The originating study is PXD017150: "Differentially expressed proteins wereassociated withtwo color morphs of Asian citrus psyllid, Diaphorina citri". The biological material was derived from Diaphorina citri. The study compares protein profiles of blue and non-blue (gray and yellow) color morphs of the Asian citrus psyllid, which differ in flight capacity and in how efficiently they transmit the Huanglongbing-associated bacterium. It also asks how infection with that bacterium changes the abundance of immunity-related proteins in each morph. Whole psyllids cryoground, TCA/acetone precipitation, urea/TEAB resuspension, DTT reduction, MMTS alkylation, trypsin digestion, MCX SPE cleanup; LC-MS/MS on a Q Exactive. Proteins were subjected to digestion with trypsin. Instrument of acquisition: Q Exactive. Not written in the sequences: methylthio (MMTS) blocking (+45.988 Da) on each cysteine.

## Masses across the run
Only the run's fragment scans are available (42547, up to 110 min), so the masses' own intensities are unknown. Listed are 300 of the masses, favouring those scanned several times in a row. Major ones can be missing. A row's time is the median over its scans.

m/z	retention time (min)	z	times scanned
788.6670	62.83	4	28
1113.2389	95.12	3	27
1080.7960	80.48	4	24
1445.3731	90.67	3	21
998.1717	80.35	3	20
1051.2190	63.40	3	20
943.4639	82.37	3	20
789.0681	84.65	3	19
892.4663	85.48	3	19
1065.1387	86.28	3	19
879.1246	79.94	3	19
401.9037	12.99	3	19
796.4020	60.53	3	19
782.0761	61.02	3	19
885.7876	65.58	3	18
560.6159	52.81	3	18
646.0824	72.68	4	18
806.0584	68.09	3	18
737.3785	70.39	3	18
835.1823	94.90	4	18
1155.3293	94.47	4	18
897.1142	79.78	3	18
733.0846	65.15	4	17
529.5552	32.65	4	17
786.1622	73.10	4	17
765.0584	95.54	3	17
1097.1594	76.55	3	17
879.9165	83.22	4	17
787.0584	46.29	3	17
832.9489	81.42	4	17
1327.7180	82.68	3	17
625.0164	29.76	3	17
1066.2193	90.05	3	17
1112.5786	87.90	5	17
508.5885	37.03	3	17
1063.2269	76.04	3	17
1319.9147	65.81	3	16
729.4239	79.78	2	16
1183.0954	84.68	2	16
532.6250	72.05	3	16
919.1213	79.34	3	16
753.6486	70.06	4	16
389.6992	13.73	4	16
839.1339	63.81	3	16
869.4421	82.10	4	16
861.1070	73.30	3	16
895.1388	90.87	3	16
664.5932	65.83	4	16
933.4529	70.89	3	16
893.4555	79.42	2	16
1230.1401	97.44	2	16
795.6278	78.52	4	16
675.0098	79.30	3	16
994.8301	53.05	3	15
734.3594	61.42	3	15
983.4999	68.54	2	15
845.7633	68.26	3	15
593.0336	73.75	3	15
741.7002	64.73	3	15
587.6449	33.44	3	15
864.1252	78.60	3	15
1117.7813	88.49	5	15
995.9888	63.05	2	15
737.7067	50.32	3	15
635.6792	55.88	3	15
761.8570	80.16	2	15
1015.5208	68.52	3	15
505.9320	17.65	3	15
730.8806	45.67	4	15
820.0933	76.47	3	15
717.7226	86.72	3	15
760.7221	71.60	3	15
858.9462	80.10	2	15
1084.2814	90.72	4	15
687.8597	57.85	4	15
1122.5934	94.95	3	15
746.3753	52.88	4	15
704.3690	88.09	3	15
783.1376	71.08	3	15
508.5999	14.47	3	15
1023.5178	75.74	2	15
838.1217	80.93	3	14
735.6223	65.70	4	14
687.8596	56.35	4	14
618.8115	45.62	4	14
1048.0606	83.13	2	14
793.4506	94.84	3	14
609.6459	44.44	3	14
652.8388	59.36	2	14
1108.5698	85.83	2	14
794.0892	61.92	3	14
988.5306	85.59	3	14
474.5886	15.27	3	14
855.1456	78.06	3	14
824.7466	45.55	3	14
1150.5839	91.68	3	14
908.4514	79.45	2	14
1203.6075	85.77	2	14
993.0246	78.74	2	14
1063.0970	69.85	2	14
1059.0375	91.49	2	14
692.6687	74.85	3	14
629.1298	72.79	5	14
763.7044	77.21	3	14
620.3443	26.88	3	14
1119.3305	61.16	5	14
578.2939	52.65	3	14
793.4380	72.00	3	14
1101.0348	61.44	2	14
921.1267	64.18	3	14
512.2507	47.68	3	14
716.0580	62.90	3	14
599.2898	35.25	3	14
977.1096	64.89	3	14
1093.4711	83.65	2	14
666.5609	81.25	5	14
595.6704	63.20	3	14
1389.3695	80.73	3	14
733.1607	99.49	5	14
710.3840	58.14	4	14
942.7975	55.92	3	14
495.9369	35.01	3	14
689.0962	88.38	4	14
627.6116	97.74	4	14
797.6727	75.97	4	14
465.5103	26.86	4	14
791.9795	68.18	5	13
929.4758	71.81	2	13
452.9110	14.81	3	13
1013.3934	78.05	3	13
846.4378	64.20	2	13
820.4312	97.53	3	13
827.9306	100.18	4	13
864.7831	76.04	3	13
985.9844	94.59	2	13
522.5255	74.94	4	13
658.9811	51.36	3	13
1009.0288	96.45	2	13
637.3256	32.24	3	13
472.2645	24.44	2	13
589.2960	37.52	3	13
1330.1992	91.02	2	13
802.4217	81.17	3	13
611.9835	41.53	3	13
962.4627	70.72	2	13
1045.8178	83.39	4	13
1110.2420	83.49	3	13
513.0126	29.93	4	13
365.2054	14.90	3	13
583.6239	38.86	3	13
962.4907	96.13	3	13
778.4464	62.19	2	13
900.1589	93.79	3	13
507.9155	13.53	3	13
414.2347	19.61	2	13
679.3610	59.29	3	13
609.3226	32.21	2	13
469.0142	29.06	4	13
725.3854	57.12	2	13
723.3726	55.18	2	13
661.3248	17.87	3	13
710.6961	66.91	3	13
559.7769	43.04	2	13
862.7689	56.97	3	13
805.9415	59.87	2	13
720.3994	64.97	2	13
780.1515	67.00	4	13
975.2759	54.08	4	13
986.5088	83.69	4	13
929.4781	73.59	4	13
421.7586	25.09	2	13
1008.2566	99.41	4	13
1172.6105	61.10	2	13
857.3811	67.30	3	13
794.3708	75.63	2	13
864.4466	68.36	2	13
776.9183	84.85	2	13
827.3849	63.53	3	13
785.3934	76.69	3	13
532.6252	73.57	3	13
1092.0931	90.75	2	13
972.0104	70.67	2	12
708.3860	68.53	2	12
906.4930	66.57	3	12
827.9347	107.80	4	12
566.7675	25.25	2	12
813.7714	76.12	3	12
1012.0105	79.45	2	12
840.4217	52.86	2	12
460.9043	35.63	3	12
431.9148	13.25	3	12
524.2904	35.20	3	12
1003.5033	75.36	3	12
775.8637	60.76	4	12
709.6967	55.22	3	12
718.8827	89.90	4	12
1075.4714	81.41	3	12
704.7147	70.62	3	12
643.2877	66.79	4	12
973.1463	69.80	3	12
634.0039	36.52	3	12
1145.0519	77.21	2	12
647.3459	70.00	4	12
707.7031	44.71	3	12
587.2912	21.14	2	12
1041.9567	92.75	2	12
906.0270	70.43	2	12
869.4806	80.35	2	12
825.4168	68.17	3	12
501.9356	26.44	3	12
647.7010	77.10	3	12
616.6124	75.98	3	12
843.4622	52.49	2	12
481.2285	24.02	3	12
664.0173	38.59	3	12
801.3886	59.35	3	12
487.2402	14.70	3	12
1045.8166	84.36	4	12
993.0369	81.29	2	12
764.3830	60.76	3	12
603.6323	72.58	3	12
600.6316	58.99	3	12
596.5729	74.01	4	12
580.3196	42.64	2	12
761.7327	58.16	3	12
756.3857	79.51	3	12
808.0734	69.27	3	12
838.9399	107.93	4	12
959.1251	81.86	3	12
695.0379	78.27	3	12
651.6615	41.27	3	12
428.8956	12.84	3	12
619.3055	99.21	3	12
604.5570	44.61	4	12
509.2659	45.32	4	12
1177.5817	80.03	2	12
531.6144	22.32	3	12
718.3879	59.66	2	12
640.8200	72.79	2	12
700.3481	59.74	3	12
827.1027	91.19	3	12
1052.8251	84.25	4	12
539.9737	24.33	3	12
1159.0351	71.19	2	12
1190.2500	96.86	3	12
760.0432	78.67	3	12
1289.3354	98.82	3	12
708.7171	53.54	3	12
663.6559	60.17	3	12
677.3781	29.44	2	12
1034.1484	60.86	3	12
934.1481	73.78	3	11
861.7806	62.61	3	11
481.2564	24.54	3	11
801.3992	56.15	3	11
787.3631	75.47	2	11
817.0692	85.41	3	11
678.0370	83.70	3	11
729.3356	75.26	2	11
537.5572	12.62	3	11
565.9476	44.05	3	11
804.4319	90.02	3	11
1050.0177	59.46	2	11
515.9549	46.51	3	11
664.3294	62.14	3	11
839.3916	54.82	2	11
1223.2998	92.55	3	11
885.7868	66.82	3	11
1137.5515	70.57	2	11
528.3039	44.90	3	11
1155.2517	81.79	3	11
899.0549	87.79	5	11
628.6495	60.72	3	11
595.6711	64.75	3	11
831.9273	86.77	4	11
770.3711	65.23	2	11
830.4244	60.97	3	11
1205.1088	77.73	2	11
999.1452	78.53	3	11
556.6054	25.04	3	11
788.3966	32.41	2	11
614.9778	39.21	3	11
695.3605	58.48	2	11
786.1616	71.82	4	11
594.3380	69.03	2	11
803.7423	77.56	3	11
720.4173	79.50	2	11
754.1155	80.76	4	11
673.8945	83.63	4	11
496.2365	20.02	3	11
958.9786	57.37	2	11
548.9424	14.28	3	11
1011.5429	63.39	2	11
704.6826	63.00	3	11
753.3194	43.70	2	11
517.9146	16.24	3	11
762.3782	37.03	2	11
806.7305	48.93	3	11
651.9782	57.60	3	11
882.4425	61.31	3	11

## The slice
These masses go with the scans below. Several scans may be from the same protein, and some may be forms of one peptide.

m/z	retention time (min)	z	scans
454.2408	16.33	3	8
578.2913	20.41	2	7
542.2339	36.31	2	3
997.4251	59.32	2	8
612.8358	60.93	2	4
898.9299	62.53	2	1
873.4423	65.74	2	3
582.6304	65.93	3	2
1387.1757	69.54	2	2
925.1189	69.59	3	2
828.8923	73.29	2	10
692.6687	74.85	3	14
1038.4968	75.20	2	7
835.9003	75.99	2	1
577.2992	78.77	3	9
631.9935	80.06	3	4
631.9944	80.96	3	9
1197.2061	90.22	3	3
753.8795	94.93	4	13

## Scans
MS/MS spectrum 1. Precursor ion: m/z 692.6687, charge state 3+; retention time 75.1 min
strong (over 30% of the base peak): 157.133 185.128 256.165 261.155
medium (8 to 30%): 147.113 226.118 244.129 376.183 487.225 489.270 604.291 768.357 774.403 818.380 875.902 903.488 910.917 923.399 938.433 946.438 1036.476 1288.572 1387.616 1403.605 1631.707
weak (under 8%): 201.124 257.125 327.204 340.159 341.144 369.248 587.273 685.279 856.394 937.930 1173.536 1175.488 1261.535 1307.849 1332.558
Potential peptides:
1) ALAANTFVDHLCGLDIDNK (99%)
From: pyruvate kinase (LOC103517401, A0A3Q0JE86)
Ions assigned:
y(1)	147.113
y(2)	261.155
y(3)	376.183
y(4)	489.270
y(5)	604.291
y(7)	774.403
y(8)	923.399
y(9)	1036.476
y(10)	1173.536
y(10)^2	587.273
y(11)	1288.572
y(12)	1387.616
y(14)^2	818.380
y(16)^2	910.917
y(17)^2	946.438
b(2)	185.128
b(3)	256.165
b(4)	327.204
y(2)-NH3	244.129
y(17)-NH3^2	937.930
a(2)	157.133
internal AAN	257.125
y(17)-NH3^2 M+1	938.433

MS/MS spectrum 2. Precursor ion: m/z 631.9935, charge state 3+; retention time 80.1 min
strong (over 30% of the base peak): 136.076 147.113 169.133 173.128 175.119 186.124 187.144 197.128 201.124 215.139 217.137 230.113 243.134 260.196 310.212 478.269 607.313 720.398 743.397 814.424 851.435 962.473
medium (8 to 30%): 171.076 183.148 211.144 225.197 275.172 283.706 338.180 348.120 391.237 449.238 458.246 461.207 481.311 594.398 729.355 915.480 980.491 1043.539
Potential peptides:
1) VGKPVICATQMLESMIK (99%)
From: pyruvate kinase (LOC103517401, A0A3Q0JE86)
Ions assigned:
y(1)	147.113
y(2)	260.196
y(3)	391.237
y(4)	478.269
y(5)	607.313
y(6)	720.398
y(7)	851.435
b(5)	481.311
b(6)	594.398
b(7)	743.397
b(8)	814.424
b(9)	915.480
b(9)^2	458.246
b(10)	1043.539
y(8)-NH3	962.473
b(9)-H2O^2	449.238
internal PV-CO	169.133
internal GK	186.124
internal PV	197.128
internal LE-CO	215.139
internal TQ	230.113
internal LE	243.134
internal PVI	310.212
internal ESM	348.120
internal MLES	461.207

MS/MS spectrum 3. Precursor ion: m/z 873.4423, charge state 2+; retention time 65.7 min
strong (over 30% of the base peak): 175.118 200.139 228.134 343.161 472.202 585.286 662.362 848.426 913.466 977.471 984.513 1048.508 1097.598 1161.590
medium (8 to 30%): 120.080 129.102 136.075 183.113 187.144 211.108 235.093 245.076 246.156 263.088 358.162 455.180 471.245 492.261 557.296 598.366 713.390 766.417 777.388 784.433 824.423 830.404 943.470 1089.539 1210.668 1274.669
Potential peptides:
1) NLDEIIAEADGIM[Oxidation]VAR (99%)
From: pyruvate kinase (LOC103517401, A0A3Q0JE86)
Ions assigned:
y(1)	175.118
y(2)	246.156
y(4)	492.261
y(6)	662.362
y(7)	777.388
y(8)	848.426
y(9)	977.471
y(10)	1048.508
y(11)	1161.590
y(12)	1274.669
b(2)	228.134
b(3)	343.161
b(4)	472.202
b(5)	585.286
y(6)-CH4SO	598.366
y(7)-CH4SO	713.390
y(8)-CH4SO	784.433
y(9)-CH4SO	913.466
y(10)-CH4SO	984.513
y(11)-CH4SO	1097.598
y(12)-CH4SO	1210.668
b(2)-NH3	211.108
b(4)-NH3	455.180
a(2)	200.139
internal DE	245.076
internal LDE	358.162
internal LDEI	471.245

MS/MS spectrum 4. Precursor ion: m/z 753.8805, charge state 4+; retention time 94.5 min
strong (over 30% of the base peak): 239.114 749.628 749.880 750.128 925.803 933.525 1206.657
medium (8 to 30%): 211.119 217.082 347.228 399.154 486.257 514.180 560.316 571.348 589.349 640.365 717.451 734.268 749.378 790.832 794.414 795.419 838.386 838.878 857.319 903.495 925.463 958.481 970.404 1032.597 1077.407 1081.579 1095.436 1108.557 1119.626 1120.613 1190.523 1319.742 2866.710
Potential peptides: not identified

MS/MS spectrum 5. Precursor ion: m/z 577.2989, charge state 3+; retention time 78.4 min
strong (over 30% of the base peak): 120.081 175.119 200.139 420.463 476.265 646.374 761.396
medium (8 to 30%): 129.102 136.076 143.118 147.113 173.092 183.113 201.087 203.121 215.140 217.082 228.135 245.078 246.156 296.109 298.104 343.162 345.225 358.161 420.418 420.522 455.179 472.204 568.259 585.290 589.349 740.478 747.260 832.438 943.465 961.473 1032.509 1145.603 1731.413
Relative to scan 3, this peptide measures about 16.00 Da lighter. Shared peaks include that scan's b(2), b(3), b(4), b(5), y(1) and y(2). Moved by the same mass: scan 3's y(4) to 476.265, y(6) to 646.374, y(7) to 761.396, y(8) to 832.438, y(9) to 961.473.
Potential peptides:
1) NLDEIIAEADGIMVAR (99%)
From: pyruvate kinase (LOC103517401, A0A3Q0JE86)
Ions assigned:
y(1)	175.119
y(2)	246.156
y(3)	345.225
y(4)	476.265
y(5)	589.349
y(6)	646.374
y(7)	761.396
y(8)	832.438
y(9)	961.473
y(10)	1032.509
y(11)	1145.603
b(2)	228.135
b(3)	343.162
b(4)	472.204
b(5)	585.290
y(9)-H2O	943.465
b(4)-NH3	455.179
b(5)-NH3	568.259
a(2)	200.139
internal AE-CO	173.092
internal AE	201.087
internal DE-CO	217.082
internal DE	245.078
internal LDE	358.161

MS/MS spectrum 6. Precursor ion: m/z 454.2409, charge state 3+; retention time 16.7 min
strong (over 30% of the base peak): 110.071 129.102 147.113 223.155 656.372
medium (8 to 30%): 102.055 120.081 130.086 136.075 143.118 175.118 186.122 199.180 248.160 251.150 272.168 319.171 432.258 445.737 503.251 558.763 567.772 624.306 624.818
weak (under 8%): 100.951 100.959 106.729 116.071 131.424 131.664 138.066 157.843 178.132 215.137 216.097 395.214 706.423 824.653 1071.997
Potential peptides:
1) IIEDTNDKLSGR (99%)
From: Venom acid phosphatase Acph-1 isoform X1 (LOC103511891, A0A1S3D5S2)
Ions assigned:
y(1)	175.118
y(3)	319.171
y(4)	432.258
y(7)^2	395.214
y(8)^2	445.737
y(9)^2	503.251
y(10)^2	567.772
y(5)-NH3^2	272.168
y(10)-H2O^2	558.763
a(2)	199.180
imm. E	102.055

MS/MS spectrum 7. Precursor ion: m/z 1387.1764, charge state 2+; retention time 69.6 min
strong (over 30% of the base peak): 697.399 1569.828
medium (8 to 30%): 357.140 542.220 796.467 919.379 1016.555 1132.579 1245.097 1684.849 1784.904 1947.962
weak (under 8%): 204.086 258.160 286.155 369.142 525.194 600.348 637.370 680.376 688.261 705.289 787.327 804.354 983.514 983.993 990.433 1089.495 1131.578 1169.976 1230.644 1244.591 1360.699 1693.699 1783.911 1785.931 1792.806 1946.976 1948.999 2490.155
Potential peptides:
1) VWPSGDNAYVDPLEVDGYVPPSQLR (90%)
From: pyruvate kinase (LOC103517401, A0A3Q0JE86)
Ions assigned:
y(5)	600.348
y(6)	697.399
y(7)	796.467
y(9)	1016.555
y(10)	1131.578
y(11)	1230.644
y(14)	1569.828
y(15)	1684.849
y(16)	1783.911
y(17)	1946.976
y(23)^2	1244.591
b(2)	286.155
b(9)	990.433
b(10)	1089.495
y(6)-NH3	680.376
a(2)	258.160
internal PSGD	357.140
internal PSGDNA	542.220
y(10) M+1	1132.579
y(23)^2 M+1	1245.097

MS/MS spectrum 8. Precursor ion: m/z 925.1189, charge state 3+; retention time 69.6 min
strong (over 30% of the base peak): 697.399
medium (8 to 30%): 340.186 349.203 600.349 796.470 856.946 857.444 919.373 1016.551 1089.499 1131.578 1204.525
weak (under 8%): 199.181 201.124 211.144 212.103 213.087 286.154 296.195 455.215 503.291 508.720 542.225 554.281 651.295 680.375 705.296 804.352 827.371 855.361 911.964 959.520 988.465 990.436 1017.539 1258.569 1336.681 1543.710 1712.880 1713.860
The same neutral mass as scan 7, in a different charge state and at about the same time. Recurring here: that scan's b(2), b(9), b(10), y(5), y(6), y(7), y(9) and y(10).
Potential peptides:
1) VWPSGDNAYVDPLEVDGYVPPSQLR (99%)
From: pyruvate kinase (LOC103517401, A0A3Q0JE86)
Ions assigned:
y(4)	503.291
y(5)	600.349
y(6)	697.399
y(6)^2	349.203
y(7)	796.470
y(8)	959.520
y(9)	1016.551
y(10)	1131.578
b(2)	286.154
b(8)	827.371
b(9)	990.436
b(10)	1089.499
b(11)	1204.525
b(14)	1543.710
y(6)-NH3	680.375
internal PL	211.144
internal DP	213.087
internal PLE	340.186
internal DPLE	455.215
internal PLEVD	554.281

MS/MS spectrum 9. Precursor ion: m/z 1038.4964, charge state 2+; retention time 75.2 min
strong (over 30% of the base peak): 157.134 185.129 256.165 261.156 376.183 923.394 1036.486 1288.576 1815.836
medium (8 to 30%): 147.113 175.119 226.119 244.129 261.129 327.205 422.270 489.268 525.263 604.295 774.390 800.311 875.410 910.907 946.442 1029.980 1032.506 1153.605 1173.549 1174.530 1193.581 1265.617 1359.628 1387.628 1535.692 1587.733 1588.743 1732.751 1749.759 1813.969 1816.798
Same neutral mass as scan 1, in a different charge state and at about the same time. Shared peaks include scan 1's y(7), y(8), y(9), y(10), y(11), y(12), y(16)^2 and y(17)^2.
Potential peptides:
1) ALAANTFVDHLCGLDIDNK (99%)
From: pyruvate kinase (LOC103517401, A0A3Q0JE86)
Ions assigned:
y(1)	147.113
y(2)	261.156
y(3)	376.183
y(4)	489.268
y(5)	604.295
y(7)	774.390
y(8)	923.394
y(9)	1036.486
y(10)	1173.549
y(11)	1288.576
y(12)	1387.628
y(15)	1749.759
y(15)^2	875.410
y(16)^2	910.907
y(17)^2	946.442
b(2)	185.129
b(3)	256.165
b(4)	327.205
b(11)	1153.605
b(13)	1359.628
b(15)	1587.733
b(17)	1815.836
y(2)-NH3	244.129
y(15)-NH3	1732.751
b(6)-NH3	525.263
a(2)	157.134
parent-NH3^2	1029.980
b(15) M+1	1588.743

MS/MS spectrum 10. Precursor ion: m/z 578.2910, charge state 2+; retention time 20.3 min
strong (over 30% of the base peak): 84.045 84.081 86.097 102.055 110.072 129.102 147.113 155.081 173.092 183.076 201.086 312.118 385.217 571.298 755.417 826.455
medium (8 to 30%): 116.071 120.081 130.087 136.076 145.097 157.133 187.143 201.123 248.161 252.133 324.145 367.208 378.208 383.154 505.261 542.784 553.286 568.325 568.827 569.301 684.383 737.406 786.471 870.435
Potential peptides:
1) EAEAAIWHTK (90%)
From: pyruvate kinase (LOC103517401, A0A3Q0JE86)
Ions assigned:
y(1)	147.113
y(2)	248.161
y(3)	385.217
y(4)	571.298
y(5)	684.383
y(6)	755.417
y(6)^2	378.208
y(7)	826.455
b(2)	201.086
y(1)-H2O	129.102
y(1)-NH3	130.087
y(3)-H2O	367.208
y(4)-H2O	553.286
y(6)-H2O	737.406
y(9)-NH3^2	505.261
b(2)-H2O	183.076
b(3)-H2O	312.118
b(4)-H2O	383.154
a(1)	102.055
a(2)	173.092
internal WH	324.145
imm. E-H2O	84.045
imm. K-NH3	84.081
imm. L/I	86.097
imm. H	110.072

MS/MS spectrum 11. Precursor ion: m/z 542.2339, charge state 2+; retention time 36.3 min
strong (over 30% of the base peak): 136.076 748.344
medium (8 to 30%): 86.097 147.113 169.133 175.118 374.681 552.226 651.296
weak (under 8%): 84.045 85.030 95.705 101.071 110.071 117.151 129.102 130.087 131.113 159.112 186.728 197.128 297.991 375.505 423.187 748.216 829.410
Potential peptides:
1) GDYPVECVR (99%)
From: pyruvate kinase (LOC103517401, A0A3Q0JE86)
Ions assigned:
y(1)	175.118
y(3)	423.187
y(4)	552.226
y(5)	651.296
y(6)	748.344
y(6)^2	374.681
internal PV-CO	169.133
internal PV	197.128
imm. E-H2O	84.045
imm. Y	136.076

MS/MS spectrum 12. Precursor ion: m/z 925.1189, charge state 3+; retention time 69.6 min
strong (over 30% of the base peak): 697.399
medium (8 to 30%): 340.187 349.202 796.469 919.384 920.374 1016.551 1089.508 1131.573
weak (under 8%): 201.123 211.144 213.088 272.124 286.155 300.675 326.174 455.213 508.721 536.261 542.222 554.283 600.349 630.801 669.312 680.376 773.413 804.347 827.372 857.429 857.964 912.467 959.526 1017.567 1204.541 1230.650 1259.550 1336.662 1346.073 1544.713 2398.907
The same precursor as scan 8 and at about the same time. Recurring here: scan 8's b(11), y(5), y(6), y(6)^2, y(7), y(8), y(9) and y(10).
Potential peptides:
1) VWPSGDNAYVDPLEVDGYVPPSQLR (90%)
From: pyruvate kinase (LOC103517401, A0A3Q0JE86)
Ions assigned:
y(5)	600.349
y(5)^2	300.675
y(6)	697.399
y(6)^2	349.202
y(7)	796.469
y(8)	959.526
y(9)	1016.551
y(10)	1131.573
y(11)	1230.650
b(2)	286.155
b(8)	827.372
b(10)	1089.508
b(11)	1204.541
y(6)-NH3	680.376
internal PL	211.144
internal DP	213.088
internal VDG	272.124
internal PLE	340.187
internal DPLE	455.213
internal PSGDNA	542.222
internal PLEVD	554.283

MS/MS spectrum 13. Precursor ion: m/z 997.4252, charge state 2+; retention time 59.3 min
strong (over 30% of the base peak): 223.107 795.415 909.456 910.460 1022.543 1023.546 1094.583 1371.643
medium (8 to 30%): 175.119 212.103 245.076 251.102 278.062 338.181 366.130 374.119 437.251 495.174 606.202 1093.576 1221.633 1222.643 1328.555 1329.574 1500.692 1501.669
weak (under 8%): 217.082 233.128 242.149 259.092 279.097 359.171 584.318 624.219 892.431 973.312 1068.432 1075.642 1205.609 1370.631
Potential peptides:
1) SYDEECQALNPNFVYR (99%)
From: Venom acid phosphatase Acph-1 isoform X1 (LOC103511891, A0A1S3D5S2)
Ions assigned:
y(1)	175.119
y(2)	338.181
y(3)	437.251
y(4)	584.318
y(6)	795.415
y(7)	909.456
y(8)	1022.543
y(9)	1093.576
y(10)	1221.633
y(11)	1370.631
b(2)	251.102
b(3)	366.130
b(4)	495.174
b(5)	624.219
y(7)-NH3	892.431
b(5)-H2O	606.202
a(2)	223.107
internal NP	212.103
internal DE-CO	217.082
internal DE	245.076
internal EE	259.092
internal CQ	278.062
internal YD	279.097
internal PNF	359.171
internal DEE	374.119
y(7) M+1	910.460

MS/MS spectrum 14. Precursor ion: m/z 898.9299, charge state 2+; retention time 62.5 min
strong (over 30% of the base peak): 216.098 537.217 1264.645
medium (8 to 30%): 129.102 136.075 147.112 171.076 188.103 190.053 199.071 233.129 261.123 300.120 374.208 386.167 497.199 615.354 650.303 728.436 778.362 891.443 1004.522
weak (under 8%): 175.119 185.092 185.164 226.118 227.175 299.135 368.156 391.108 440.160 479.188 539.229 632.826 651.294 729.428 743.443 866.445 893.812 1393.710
Potential peptides:
1) NTTSEPYLLQIPGCSK (99%)
From: Venom acid phosphatase Acph-1 isoform X1 (LOC103511891, A0A1S3D5S2)
Ions assigned:
y(1)	147.112
y(4)	440.160
y(5)	537.217
y(6)	650.303
y(7)	778.362
y(8)	891.443
y(9)	1004.522
y(11)	1264.645
y(11)^2	632.826
y(12)	1393.710
b(2)	216.098
y(1)-H2O	129.102
b(2)-NH3	199.071
b(3)-H2O	299.135
b(3)-NH3	300.120
b(4)-H2O	386.167
a(2)	188.103
internal LL	227.175
internal PY-CO	233.129
internal PY	261.123
internal PYL	374.208
internal PGCS	391.108
internal PYLLQ	615.354
internal PYLLQI	728.436
imm. Y	136.075

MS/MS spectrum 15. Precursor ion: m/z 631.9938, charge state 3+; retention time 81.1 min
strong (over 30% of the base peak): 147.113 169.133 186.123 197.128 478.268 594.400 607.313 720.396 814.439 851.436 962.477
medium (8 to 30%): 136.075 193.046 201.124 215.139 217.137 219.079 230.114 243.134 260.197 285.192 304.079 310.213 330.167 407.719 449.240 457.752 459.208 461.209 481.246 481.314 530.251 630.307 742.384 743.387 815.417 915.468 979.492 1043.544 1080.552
Same precursor as scan 2. The peaks in common include that scan's b(8), b(10), y(1), y(2), y(4), y(5), y(6) and y(7).
Potential peptides:
1) VGKPVICATQMLESMIK (99%)
From: pyruvate kinase (LOC103517401, A0A3Q0JE86)
Ions assigned:
y(1)	147.113
y(2)	260.197
y(4)	478.268
y(5)	607.313
y(6)	720.396
y(7)	851.436
y(8)	979.492
y(9)	1080.552
b(3)	285.192
b(5)	481.314
b(6)	594.400
b(7)	743.387
b(8)	814.439
b(8)^2	407.719
b(10)	1043.544
y(8)-NH3	962.477
y(8)-H2O^2	481.246
b(9)-H2O^2	449.240
internal PV-CO	169.133
internal GK	186.123
internal PV	197.128
internal LE-CO	215.139
internal SM	219.079
internal TQ	230.114
internal LE	243.134
internal PVI	310.213
internal LES	330.167
internal PVIC	459.208
internal MLES	461.209

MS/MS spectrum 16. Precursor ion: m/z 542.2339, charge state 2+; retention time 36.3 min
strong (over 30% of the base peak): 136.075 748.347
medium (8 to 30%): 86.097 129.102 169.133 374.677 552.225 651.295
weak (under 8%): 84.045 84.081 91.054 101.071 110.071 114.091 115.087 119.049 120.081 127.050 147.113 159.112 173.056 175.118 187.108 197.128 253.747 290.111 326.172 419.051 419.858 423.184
The same precursor as scan 11 and at about the same time. Recurring here: that scan's y(1), y(3), y(4), y(5), y(6) and y(6)^2.
Potential peptides:
1) GDYPVECVR (99%)
From: pyruvate kinase (LOC103517401, A0A3Q0JE86)
Ions assigned:
y(1)	175.118
y(3)	423.184
y(4)	552.225
y(5)	651.295
y(6)	748.347
y(6)^2	374.677
b(2)	173.056
internal PV-CO	169.133
internal PV	197.128
internal PVE	326.172
imm. E-H2O	84.045
imm. Y	136.075

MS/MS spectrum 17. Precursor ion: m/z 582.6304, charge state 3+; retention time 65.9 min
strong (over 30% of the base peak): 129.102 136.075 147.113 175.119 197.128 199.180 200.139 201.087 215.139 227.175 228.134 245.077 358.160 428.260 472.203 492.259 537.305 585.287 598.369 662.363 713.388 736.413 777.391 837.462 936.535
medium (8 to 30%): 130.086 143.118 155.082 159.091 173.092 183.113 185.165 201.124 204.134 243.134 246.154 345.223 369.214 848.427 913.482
The same neutral mass as scan 3, at another charge and at about the same time. The peaks in common include that scan's b(4), b(5), y(1), y(2), y(4), y(6), y(7) and y(8).
Potential peptides:
1) NLDEIIAEADGIM[Oxidation]VAR (99%)
From: pyruvate kinase (LOC103517401, A0A3Q0JE86)
Ions assigned:
y(1)	175.119
y(2)	246.154
y(3)	345.223
y(4)	492.259
y(6)	662.363
y(7)	777.391
y(8)	848.427
b(2)	228.134
b(4)	472.203
b(5)	585.287
y(4)-CH4SO	428.260
y(6)-CH4SO	598.369
y(7)-CH4SO	713.388
a(2)	200.139
internal LDE	358.160

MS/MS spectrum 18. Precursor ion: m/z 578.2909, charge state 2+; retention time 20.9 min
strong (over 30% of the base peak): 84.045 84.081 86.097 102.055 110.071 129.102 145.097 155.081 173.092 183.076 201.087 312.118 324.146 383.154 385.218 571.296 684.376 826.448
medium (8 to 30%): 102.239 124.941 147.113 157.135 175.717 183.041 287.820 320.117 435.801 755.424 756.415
The same precursor as scan 10. Shared peaks include scan 10's b(2), y(1), y(3), y(4), y(5), y(6) and y(7).
Potential peptides:
1) EAEAAIWHTK (90%)
From: pyruvate kinase (LOC103517401, A0A3Q0JE86)
Ions assigned:
y(1)	147.113
y(3)	385.218
y(4)	571.296
y(5)	684.376
y(6)	755.424
y(7)	826.448
b(2)	201.087
y(1)-H2O	129.102
b(2)-H2O	183.076
b(3)-H2O	312.118
b(4)-H2O	383.154
a(1)	102.055
a(2)	173.092
internal WH	324.146
imm. E-H2O	84.045
imm. K-NH3	84.081
imm. L/I	86.097
imm. H	110.071

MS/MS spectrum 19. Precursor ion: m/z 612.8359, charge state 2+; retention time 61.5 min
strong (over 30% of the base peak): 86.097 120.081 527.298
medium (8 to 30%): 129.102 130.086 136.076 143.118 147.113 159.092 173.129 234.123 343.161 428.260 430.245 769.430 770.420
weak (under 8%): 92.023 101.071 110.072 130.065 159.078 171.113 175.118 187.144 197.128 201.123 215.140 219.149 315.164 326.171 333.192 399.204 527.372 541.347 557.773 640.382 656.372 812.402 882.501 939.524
Potential peptides:
1) GDLGIEIPPWK (99%)
From: pyruvate kinase (LOC103517401, A0A3Q0JE86)
Ions assigned:
y(1)	147.113
y(2)	333.192
y(3)	430.245
y(4)	527.298
y(5)	640.382
y(6)	769.430
y(7)	882.501
y(8)	939.524
b(4)	343.161
y(1)-H2O	129.102
y(1)-NH3	130.086
a(4)	315.164
internal LG-CO	143.118
internal LG	171.113
imm. L/I	86.097
imm. W	159.092

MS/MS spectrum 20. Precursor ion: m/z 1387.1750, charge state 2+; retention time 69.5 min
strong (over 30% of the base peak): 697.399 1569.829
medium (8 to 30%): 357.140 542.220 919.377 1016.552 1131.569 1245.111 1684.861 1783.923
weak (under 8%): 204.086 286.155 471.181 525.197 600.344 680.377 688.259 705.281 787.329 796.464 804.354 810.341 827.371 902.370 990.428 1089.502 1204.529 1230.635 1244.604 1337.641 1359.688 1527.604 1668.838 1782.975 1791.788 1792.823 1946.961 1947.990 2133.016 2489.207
Same neutral mass as scan 8, in a different charge state and at about the same time. The peaks in common include that scan's b(9), b(10), b(11), y(5), y(6), y(7), y(9) and y(10).
Potential peptides:
1) VWPSGDNAYVDPLEVDGYVPPSQLR (99%)
From: pyruvate kinase (LOC103517401, A0A3Q0JE86)
Ions assigned:
y(5)	600.344
y(6)	697.399
y(7)	796.464
y(9)	1016.552
y(10)	1131.569
y(11)	1230.635
y(12)	1359.688
y(14)	1569.829
y(15)	1684.861
y(16)	1783.923
y(17)	1946.961
y(23)^2	1244.604
y(24)^2	1337.641
b(2)	286.155
b(8)	827.371
b(9)	990.428
b(10)	1089.502
b(11)	1204.529
y(6)-NH3	680.377
b(8)-NH3	810.341
internal PSGD	357.140
internal PSGDN	471.181
internal PSGDNA	542.220
y(23)^2 M+1	1245.111

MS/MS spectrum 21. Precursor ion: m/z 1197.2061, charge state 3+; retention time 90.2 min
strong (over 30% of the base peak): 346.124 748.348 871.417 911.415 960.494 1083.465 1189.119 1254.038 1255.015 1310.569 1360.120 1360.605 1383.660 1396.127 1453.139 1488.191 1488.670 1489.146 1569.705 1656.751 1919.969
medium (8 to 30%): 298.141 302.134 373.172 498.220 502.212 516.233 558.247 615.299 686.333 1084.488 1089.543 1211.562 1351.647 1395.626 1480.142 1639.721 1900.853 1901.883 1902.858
Potential peptides:
1) AEISDVANAVLDGADCVMLSGETAKGDYPVECVR (90%)
From: pyruvate kinase (LOC103517401, A0A3Q0JE86)
Ions assigned:
y(6)	748.348
y(7)	911.415
y(9)	1083.465
y(10)	1211.562
y(12)	1383.660
y(14)	1569.705
y(15)	1656.751
y(17)	1900.853
y(23)^2	1254.038
y(24)^2	1310.569
y(25)^2	1360.120
y(26)^2	1395.626
b(5)	516.233
b(6)	615.299
b(7)	686.333
b(9)	871.417
y(15)-NH3	1639.721
b(5)-H2O	498.220
internal SDV	302.134
internal SDVA	373.172
y(26)^2 M+1	1396.127

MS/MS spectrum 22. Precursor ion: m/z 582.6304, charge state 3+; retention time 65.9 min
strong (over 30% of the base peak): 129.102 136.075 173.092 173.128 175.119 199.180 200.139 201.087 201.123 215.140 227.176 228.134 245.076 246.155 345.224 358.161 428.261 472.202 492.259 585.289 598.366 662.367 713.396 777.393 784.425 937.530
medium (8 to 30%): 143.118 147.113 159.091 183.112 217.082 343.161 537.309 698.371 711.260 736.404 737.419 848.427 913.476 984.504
The same precursor as scan 17 and at about the same time. The peaks in common include scan 17's b(5), y(1), y(2), y(3), y(4), y(6), y(7) and y(8).
Potential peptides:
1) NLDEIIAEADGIM[Oxidation]VAR (99%)
From: pyruvate kinase (LOC103517401, A0A3Q0JE86)
Ions assigned:
y(1)	175.119
y(2)	246.155
y(3)	345.224
y(4)	492.259
y(6)	662.367
y(7)	777.393
y(8)	848.427
b(2)	228.134
b(3)	343.161
b(4)	472.202
b(5)	585.289
b(6)	698.371
y(4)-CH4SO	428.261
y(6)-CH4SO	598.366
y(7)-CH4SO	713.396
y(9)-CH4SO	913.476
y(10)-CH4SO	984.504
a(2)	200.139
internal LDE	358.161

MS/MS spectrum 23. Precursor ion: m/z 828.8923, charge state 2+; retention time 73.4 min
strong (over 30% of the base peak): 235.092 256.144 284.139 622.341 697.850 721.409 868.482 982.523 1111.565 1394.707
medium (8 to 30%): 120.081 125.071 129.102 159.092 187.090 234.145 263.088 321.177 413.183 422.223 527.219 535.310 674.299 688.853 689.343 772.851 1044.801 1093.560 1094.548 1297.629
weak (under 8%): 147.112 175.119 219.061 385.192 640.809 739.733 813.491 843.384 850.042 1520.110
Potential peptides:
1) ICPWENFVSLTSSK (99%)
From: Venom acid phosphatase Acph-1 isoform X1 (LOC103511891, A0A1S3D5S2)
Ions assigned:
y(1)	147.112
y(2)	234.145
y(3)	321.177
y(4)	422.223
y(5)	535.310
y(6)	622.341
y(7)	721.409
y(8)	868.482
y(9)	982.523
y(10)	1111.565
y(11)	1297.629
y(12)	1394.707
y(12)^2	697.850
b(2)	263.088
y(1)-H2O	129.102
y(10)-H2O	1093.560
y(10)-NH3	1094.548
y(11)-NH3^2	640.809
y(12)-H2O^2	688.853
y(12)-NH3^2	689.343
a(2)	235.092
internal PW-CO	256.144
internal PW	284.139
internal PWE	413.183
imm. F	120.081
imm. W	159.092

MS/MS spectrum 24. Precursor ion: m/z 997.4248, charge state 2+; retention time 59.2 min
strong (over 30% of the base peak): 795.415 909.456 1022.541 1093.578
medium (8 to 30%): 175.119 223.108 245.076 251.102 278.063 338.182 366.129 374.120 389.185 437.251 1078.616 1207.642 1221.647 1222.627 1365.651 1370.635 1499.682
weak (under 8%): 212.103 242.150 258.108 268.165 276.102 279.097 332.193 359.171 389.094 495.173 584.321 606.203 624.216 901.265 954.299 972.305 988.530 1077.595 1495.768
Same precursor as scan 13 and at about the same time. Shared peaks include that scan's y(3), y(4), y(6), y(7), y(8), y(9), y(10) and y(11).
Potential peptides:
1) SYDEECQALNPNFVYR (99%)
From: Venom acid phosphatase Acph-1 isoform X1 (LOC103511891, A0A1S3D5S2)
Ions assigned:
y(1)	175.119
y(2)	338.182
y(3)	437.251
y(4)	584.321
y(6)	795.415
y(7)	909.456
y(8)	1022.541
y(9)	1093.578
y(10)	1221.647
y(11)	1370.635
y(12)	1499.682
b(2)	251.102
b(3)	366.129
b(4)	495.173
b(5)	624.216
b(7)	901.265
b(8)	972.305
b(5)-H2O	606.203
b(8)-H2O	954.299
a(2)	223.108
internal NP	212.103
internal DE	245.076
internal CQ	278.063
internal YD	279.097
internal PNF	359.171
internal DEE	374.120

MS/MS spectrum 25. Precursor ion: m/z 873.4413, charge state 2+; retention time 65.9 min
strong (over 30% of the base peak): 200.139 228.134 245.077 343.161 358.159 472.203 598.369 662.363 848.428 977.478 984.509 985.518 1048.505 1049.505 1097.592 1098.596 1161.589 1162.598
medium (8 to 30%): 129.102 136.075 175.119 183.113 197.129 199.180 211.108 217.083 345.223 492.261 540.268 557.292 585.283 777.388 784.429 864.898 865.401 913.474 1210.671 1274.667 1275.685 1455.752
The same neutral mass as scan 17, in a different charge state and at about the same time. Recurring here: scan 17's b(4), b(5), y(1), y(3), y(4), y(6), y(7) and y(8).
Potential peptides:
1) NLDEIIAEADGIM[Oxidation]VAR (99%)
From: pyruvate kinase (LOC103517401, A0A3Q0JE86)
Ions assigned:
y(1)	175.119
y(3)	345.223
y(4)	492.261
y(6)	662.363
y(7)	777.388
y(8)	848.428
y(9)	977.478
y(10)	1048.505
y(11)	1161.589
y(12)	1274.667
b(2)	228.134
b(3)	343.161
b(4)	472.203
b(5)	585.283
y(6)-CH4SO	598.369
y(8)-CH4SO	784.429
y(9)-CH4SO	913.474
y(10)-CH4SO	984.509
y(11)-CH4SO	1097.592
y(12)-CH4SO	1210.671
b(2)-NH3	211.108
a(2)	200.139
a(5)	557.292
internal DE-CO	217.083
internal DE	245.077
internal LDE	358.159
y(10)-CH4SO M+1	985.518
y(11)-CH4SO M+1	1098.596
y(11) M+1	1162.598

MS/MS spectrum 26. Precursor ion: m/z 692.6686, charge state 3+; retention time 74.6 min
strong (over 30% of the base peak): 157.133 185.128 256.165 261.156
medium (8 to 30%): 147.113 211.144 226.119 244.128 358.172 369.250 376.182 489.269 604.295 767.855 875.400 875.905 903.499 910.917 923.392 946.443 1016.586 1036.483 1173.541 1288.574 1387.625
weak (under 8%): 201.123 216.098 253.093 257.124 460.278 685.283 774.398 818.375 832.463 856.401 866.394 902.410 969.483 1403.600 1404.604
Same precursor as scan 1. The peaks in common include that scan's y(8), y(9), y(10), y(11), y(12), y(14)^2, y(16)^2 and y(17)^2.
Potential peptides:
1) ALAANTFVDHLCGLDIDNK (99%)
From: pyruvate kinase (LOC103517401, A0A3Q0JE86)
Ions assigned:
y(1)	147.113
y(2)	261.156
y(3)	376.182
y(4)	489.269
y(5)	604.295
y(7)	774.398
y(8)	923.392
y(9)	1036.483
y(10)	1173.541
y(11)	1288.574
y(12)	1387.625
y(13)^2	767.855
y(14)^2	818.375
y(15)^2	875.400
y(16)^2	910.917
y(17)^2	946.443
b(2)	185.128
b(3)	256.165
y(2)-NH3	244.128
y(3)-H2O	358.172
y(15)-H2O^2	866.394
y(16)-NH3^2	902.410
a(2)	157.133
internal NT	216.098
internal DH	253.093
internal AAN	257.124
y(15)^2 M+1	875.905

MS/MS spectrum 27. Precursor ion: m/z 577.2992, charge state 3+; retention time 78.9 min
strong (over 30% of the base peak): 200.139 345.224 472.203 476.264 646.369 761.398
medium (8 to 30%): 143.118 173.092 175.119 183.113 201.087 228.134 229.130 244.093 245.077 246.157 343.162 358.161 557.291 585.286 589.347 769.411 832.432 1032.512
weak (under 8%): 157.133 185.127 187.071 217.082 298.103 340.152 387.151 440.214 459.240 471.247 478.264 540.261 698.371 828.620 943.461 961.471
Same precursor as scan 5. Shared peaks include that scan's y(3), y(4), y(5), y(6), y(7), y(8), y(9) and y(10).
Potential peptides:
1) NLDEIIAEADGIMVAR (99%)
From: pyruvate kinase (LOC103517401, A0A3Q0JE86)
Ions assigned:
y(1)	175.119
y(2)	246.157
y(3)	345.224
y(4)	476.264
y(5)	589.347
y(6)	646.369
y(7)	761.398
y(8)	832.432
y(9)	961.471
y(10)	1032.512
b(2)	228.134
b(3)	343.162
b(4)	472.203
b(5)	585.286
b(6)	698.371
b(7)	769.411
y(2)-NH3	229.130
y(4)-NH3	459.240
y(9)-H2O	943.461
a(2)	200.139
a(5)	557.291
internal IA-CO	157.133
internal AE-CO	173.092
internal IA	185.127
internal AD	187.071
internal AE	201.087
internal DE-CO	217.082
internal ADG	244.093
internal DE	245.077
internal LDE-H2O	340.152
internal LDE	358.161
internal AEAD	387.151
internal LDEI	471.247

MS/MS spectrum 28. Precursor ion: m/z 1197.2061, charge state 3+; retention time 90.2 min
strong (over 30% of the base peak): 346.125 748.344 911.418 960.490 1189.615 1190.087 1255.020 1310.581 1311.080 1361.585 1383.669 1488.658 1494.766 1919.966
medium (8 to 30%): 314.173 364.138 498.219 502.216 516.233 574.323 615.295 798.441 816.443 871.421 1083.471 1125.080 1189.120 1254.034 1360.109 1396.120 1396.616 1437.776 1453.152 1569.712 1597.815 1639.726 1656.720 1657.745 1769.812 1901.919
Same precursor as scan 21 and at about the same time. Recurring here: that scan's y(7), y(9), y(12), y(14), y(15), y(23)^2, y(24)^2 and y(25)^2.
Potential peptides:
1) AEISDVANAVLDGADCVMLSGETAKGDYPVECVR (90%)
From: pyruvate kinase (LOC103517401, A0A3Q0JE86)
Ions assigned:
y(6)	748.344
y(7)	911.418
y(9)	1083.471
y(12)	1383.669
y(14)	1569.712
y(15)	1656.720
y(16)	1769.812
y(23)^2	1254.034
y(24)^2	1310.581
y(25)^2	1360.109
b(3)	314.173
b(5)	516.233
b(6)	615.295
b(9)	871.421
y(15)-NH3	1639.726
b(5)-H2O	498.219
y(24)^2 M+1	1311.080

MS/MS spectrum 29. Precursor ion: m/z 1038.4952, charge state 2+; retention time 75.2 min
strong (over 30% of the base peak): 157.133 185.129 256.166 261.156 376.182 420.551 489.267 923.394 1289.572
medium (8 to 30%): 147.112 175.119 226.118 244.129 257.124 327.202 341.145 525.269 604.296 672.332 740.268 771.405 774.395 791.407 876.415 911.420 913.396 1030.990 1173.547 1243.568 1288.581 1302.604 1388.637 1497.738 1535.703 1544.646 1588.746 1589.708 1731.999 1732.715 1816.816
Same precursor as scan 9 and at about the same time. Shared peaks include scan 9's y(2), y(3), y(4), y(5), y(7), y(8), y(10) and y(11).
Potential peptides:
1) ALAANTFVDHLCGLDIDNK (99%)
From: pyruvate kinase (LOC103517401, A0A3Q0JE86)
Ions assigned:
y(1)	147.112
y(2)	261.156
y(3)	376.182
y(4)	489.267
y(5)	604.296
y(7)	774.395
y(8)	923.394
y(10)	1173.547
y(11)	1288.581
b(2)	185.129
b(3)	256.166
b(4)	327.202
b(12)	1302.604
y(2)-NH3	244.129
b(6)-NH3	525.269
b(7)-NH3	672.332
b(8)-NH3	771.405
a(2)	157.133
internal AAN	257.124

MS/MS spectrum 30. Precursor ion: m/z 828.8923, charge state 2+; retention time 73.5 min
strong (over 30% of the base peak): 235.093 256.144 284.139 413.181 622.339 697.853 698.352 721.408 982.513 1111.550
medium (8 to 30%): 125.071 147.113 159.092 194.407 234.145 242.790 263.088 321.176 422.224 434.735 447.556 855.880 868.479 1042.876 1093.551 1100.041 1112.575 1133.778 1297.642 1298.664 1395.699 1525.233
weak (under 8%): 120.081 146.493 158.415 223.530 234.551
The same precursor as scan 23 and at about the same time. Shared peaks include that scan's y(4), y(6), y(7), y(8), y(9), y(10), y(11) and y(12)^2.
Potential peptides:
1) ICPWENFVSLTSSK (99%)
From: Venom acid phosphatase Acph-1 isoform X1 (LOC103511891, A0A1S3D5S2)
Ions assigned:
y(1)	147.113
y(2)	234.145
y(3)	321.176
y(4)	422.224
y(6)	622.339
y(7)	721.408
y(8)	868.479
y(9)	982.513
y(10)	1111.550
y(11)	1297.642
y(12)^2	697.853
b(2)	263.088
y(10)-H2O	1093.551
a(2)	235.093
internal PW-CO	256.144
internal PW	284.139
internal PWE	413.181
imm. F	120.081
imm. W	159.092
y(12)^2 M+1	698.352

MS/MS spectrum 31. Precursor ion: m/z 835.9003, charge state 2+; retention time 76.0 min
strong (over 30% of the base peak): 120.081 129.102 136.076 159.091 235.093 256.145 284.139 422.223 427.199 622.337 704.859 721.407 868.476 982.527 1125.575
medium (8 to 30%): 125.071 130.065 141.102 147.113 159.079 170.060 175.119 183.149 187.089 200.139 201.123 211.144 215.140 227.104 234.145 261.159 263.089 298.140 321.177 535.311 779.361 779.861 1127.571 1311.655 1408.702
Against scan 23, this peptide measures about 14.02 Da heavier. Recurring here: that scan's y(2), y(3), y(4), y(5), y(6), y(7), y(8) and y(9). Shifted by that mass, divided by the ion's charge: scan 23's y(10) to 1125.575, y(11) to 1311.655, y(12) to 1408.702, y(12)^2 to 704.859.
Potential peptides:
1) ICPWE[Methyl]NFVSLTSSK (90%)
From: Venom acid phosphatase Acph-1 isoform X1 (LOC103511891, A0A1S3D5S2)
Ions assigned:
y(1)	147.113
y(2)	234.145
y(3)	321.177
y(4)	422.223
y(5)	535.311
y(6)	622.337
y(7)	721.407
y(8)	868.476
y(9)	982.527
y(10)	1125.575
y(11)	1311.655
y(12)	1408.702
y(12)^2	704.859
y(13)^2	779.361
b(2)	263.089
y(1)-H2O	129.102
a(2)	235.093
internal SL	201.123
internal LT	215.140
internal PW-CO	256.145
internal PW	284.139
internal PWE[Methyl]	427.199
imm. F	120.081
imm. W	159.091
y(13)^2 M+1	779.861

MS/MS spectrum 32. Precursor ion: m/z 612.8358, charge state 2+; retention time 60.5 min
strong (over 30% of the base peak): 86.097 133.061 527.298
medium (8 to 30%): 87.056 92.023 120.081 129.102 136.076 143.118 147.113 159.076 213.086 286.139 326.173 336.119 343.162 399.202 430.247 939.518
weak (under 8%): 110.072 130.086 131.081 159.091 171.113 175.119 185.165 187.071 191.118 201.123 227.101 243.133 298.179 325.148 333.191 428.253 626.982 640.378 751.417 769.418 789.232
Same precursor as scan 19. Shared peaks include that scan's b(4), y(1), y(2), y(3), y(4), y(5), y(6) and y(8).
Potential peptides:
1) GDLGIEIPPWK (99%)
From: pyruvate kinase (LOC103517401, A0A3Q0JE86)
Ions assigned:
y(1)	147.113
y(2)	333.191
y(3)	430.247
y(4)	527.298
y(5)	640.378
y(6)	769.418
y(8)	939.518
b(3)	286.139
b(4)	343.162
y(1)-H2O	129.102
y(1)-NH3	130.086
y(6)-H2O	751.417
b(4)-H2O	325.148
internal LG-CO	143.118
internal LG	171.113
internal IE	243.133
imm. L/I	86.097
imm. W	159.091

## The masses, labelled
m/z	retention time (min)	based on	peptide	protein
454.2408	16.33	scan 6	IIEDTNDKLSGR	Venom acid phosphatase Acph-1 isoform X1 (A0A1S3D5S2)
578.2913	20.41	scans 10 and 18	EAEAAIWHTK	pyruvate kinase (A0A3Q0JE86)
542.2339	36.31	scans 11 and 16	GDYPVECVR	pyruvate kinase (A0A3Q0JE86)
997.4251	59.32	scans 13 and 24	SYDEECQALNPNFVYR	Venom acid phosphatase Acph-1 isoform X1 (A0A1S3D5S2)
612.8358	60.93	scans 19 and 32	GDLGIEIPPWK	pyruvate kinase (A0A3Q0JE86)
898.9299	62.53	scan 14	NTTSEPYLLQIPGCSK	Venom acid phosphatase Acph-1 isoform X1 (A0A1S3D5S2)
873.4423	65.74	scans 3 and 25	NLDEIIAEADGIM[Oxidation]VAR	pyruvate kinase (A0A3Q0JE86)
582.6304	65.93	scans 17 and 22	NLDEIIAEADGIM[Oxidation]VAR	pyruvate kinase (A0A3Q0JE86)
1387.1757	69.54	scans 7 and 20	VWPSGDNAYVDPLEVDGYVPPSQLR	pyruvate kinase (A0A3Q0JE86)
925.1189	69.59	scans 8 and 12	VWPSGDNAYVDPLEVDGYVPPSQLR	pyruvate kinase (A0A3Q0JE86)
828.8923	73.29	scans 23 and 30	ICPWENFVSLTSSK	Venom acid phosphatase Acph-1 isoform X1 (A0A1S3D5S2)
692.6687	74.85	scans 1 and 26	ALAANTFVDHLCGLDIDNK	pyruvate kinase (A0A3Q0JE86)
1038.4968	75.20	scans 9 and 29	ALAANTFVDHLCGLDIDNK	pyruvate kinase (A0A3Q0JE86)
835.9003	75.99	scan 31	ICPWE[Methyl]NFVSLTSSK	Venom acid phosphatase Acph-1 isoform X1 (A0A1S3D5S2)
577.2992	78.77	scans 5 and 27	NLDEIIAEADGIMVAR	pyruvate kinase (A0A3Q0JE86)
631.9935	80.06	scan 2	VGKPVICATQMLESMIK	pyruvate kinase (A0A3Q0JE86)
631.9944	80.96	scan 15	VGKPVICATQMLESMIK	pyruvate kinase (A0A3Q0JE86)
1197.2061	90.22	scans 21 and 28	AEISDVANAVLDGADCVMLSGETAKGDYPVECVR	pyruvate kinase (A0A3Q0JE86)
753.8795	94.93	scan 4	unassigned	-

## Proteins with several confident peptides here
- Scans 1, 2, 3, 5, 7, 8, 9, 10, 11, 12, 15, 16, 17, 18, 19, 20, 21, 22, 25, 26, 27, 28, 29 and 32: 8 peptides of pyruvate kinase (LOC103517401, A0A3Q0JE86). These scans cover residues 2-45, 101-127, 142-158, 165-198 and 206-215 of its 362 residues.
- Scans 6, 13, 14, 23, 24, 30 and 31: 4 peptides of Venom acid phosphatase Acph-1 isoform X1 (LOC103511891, A0A1S3D5S2). These scans cover residues 301-312, 368-397 and 402-417 of its 423 residues.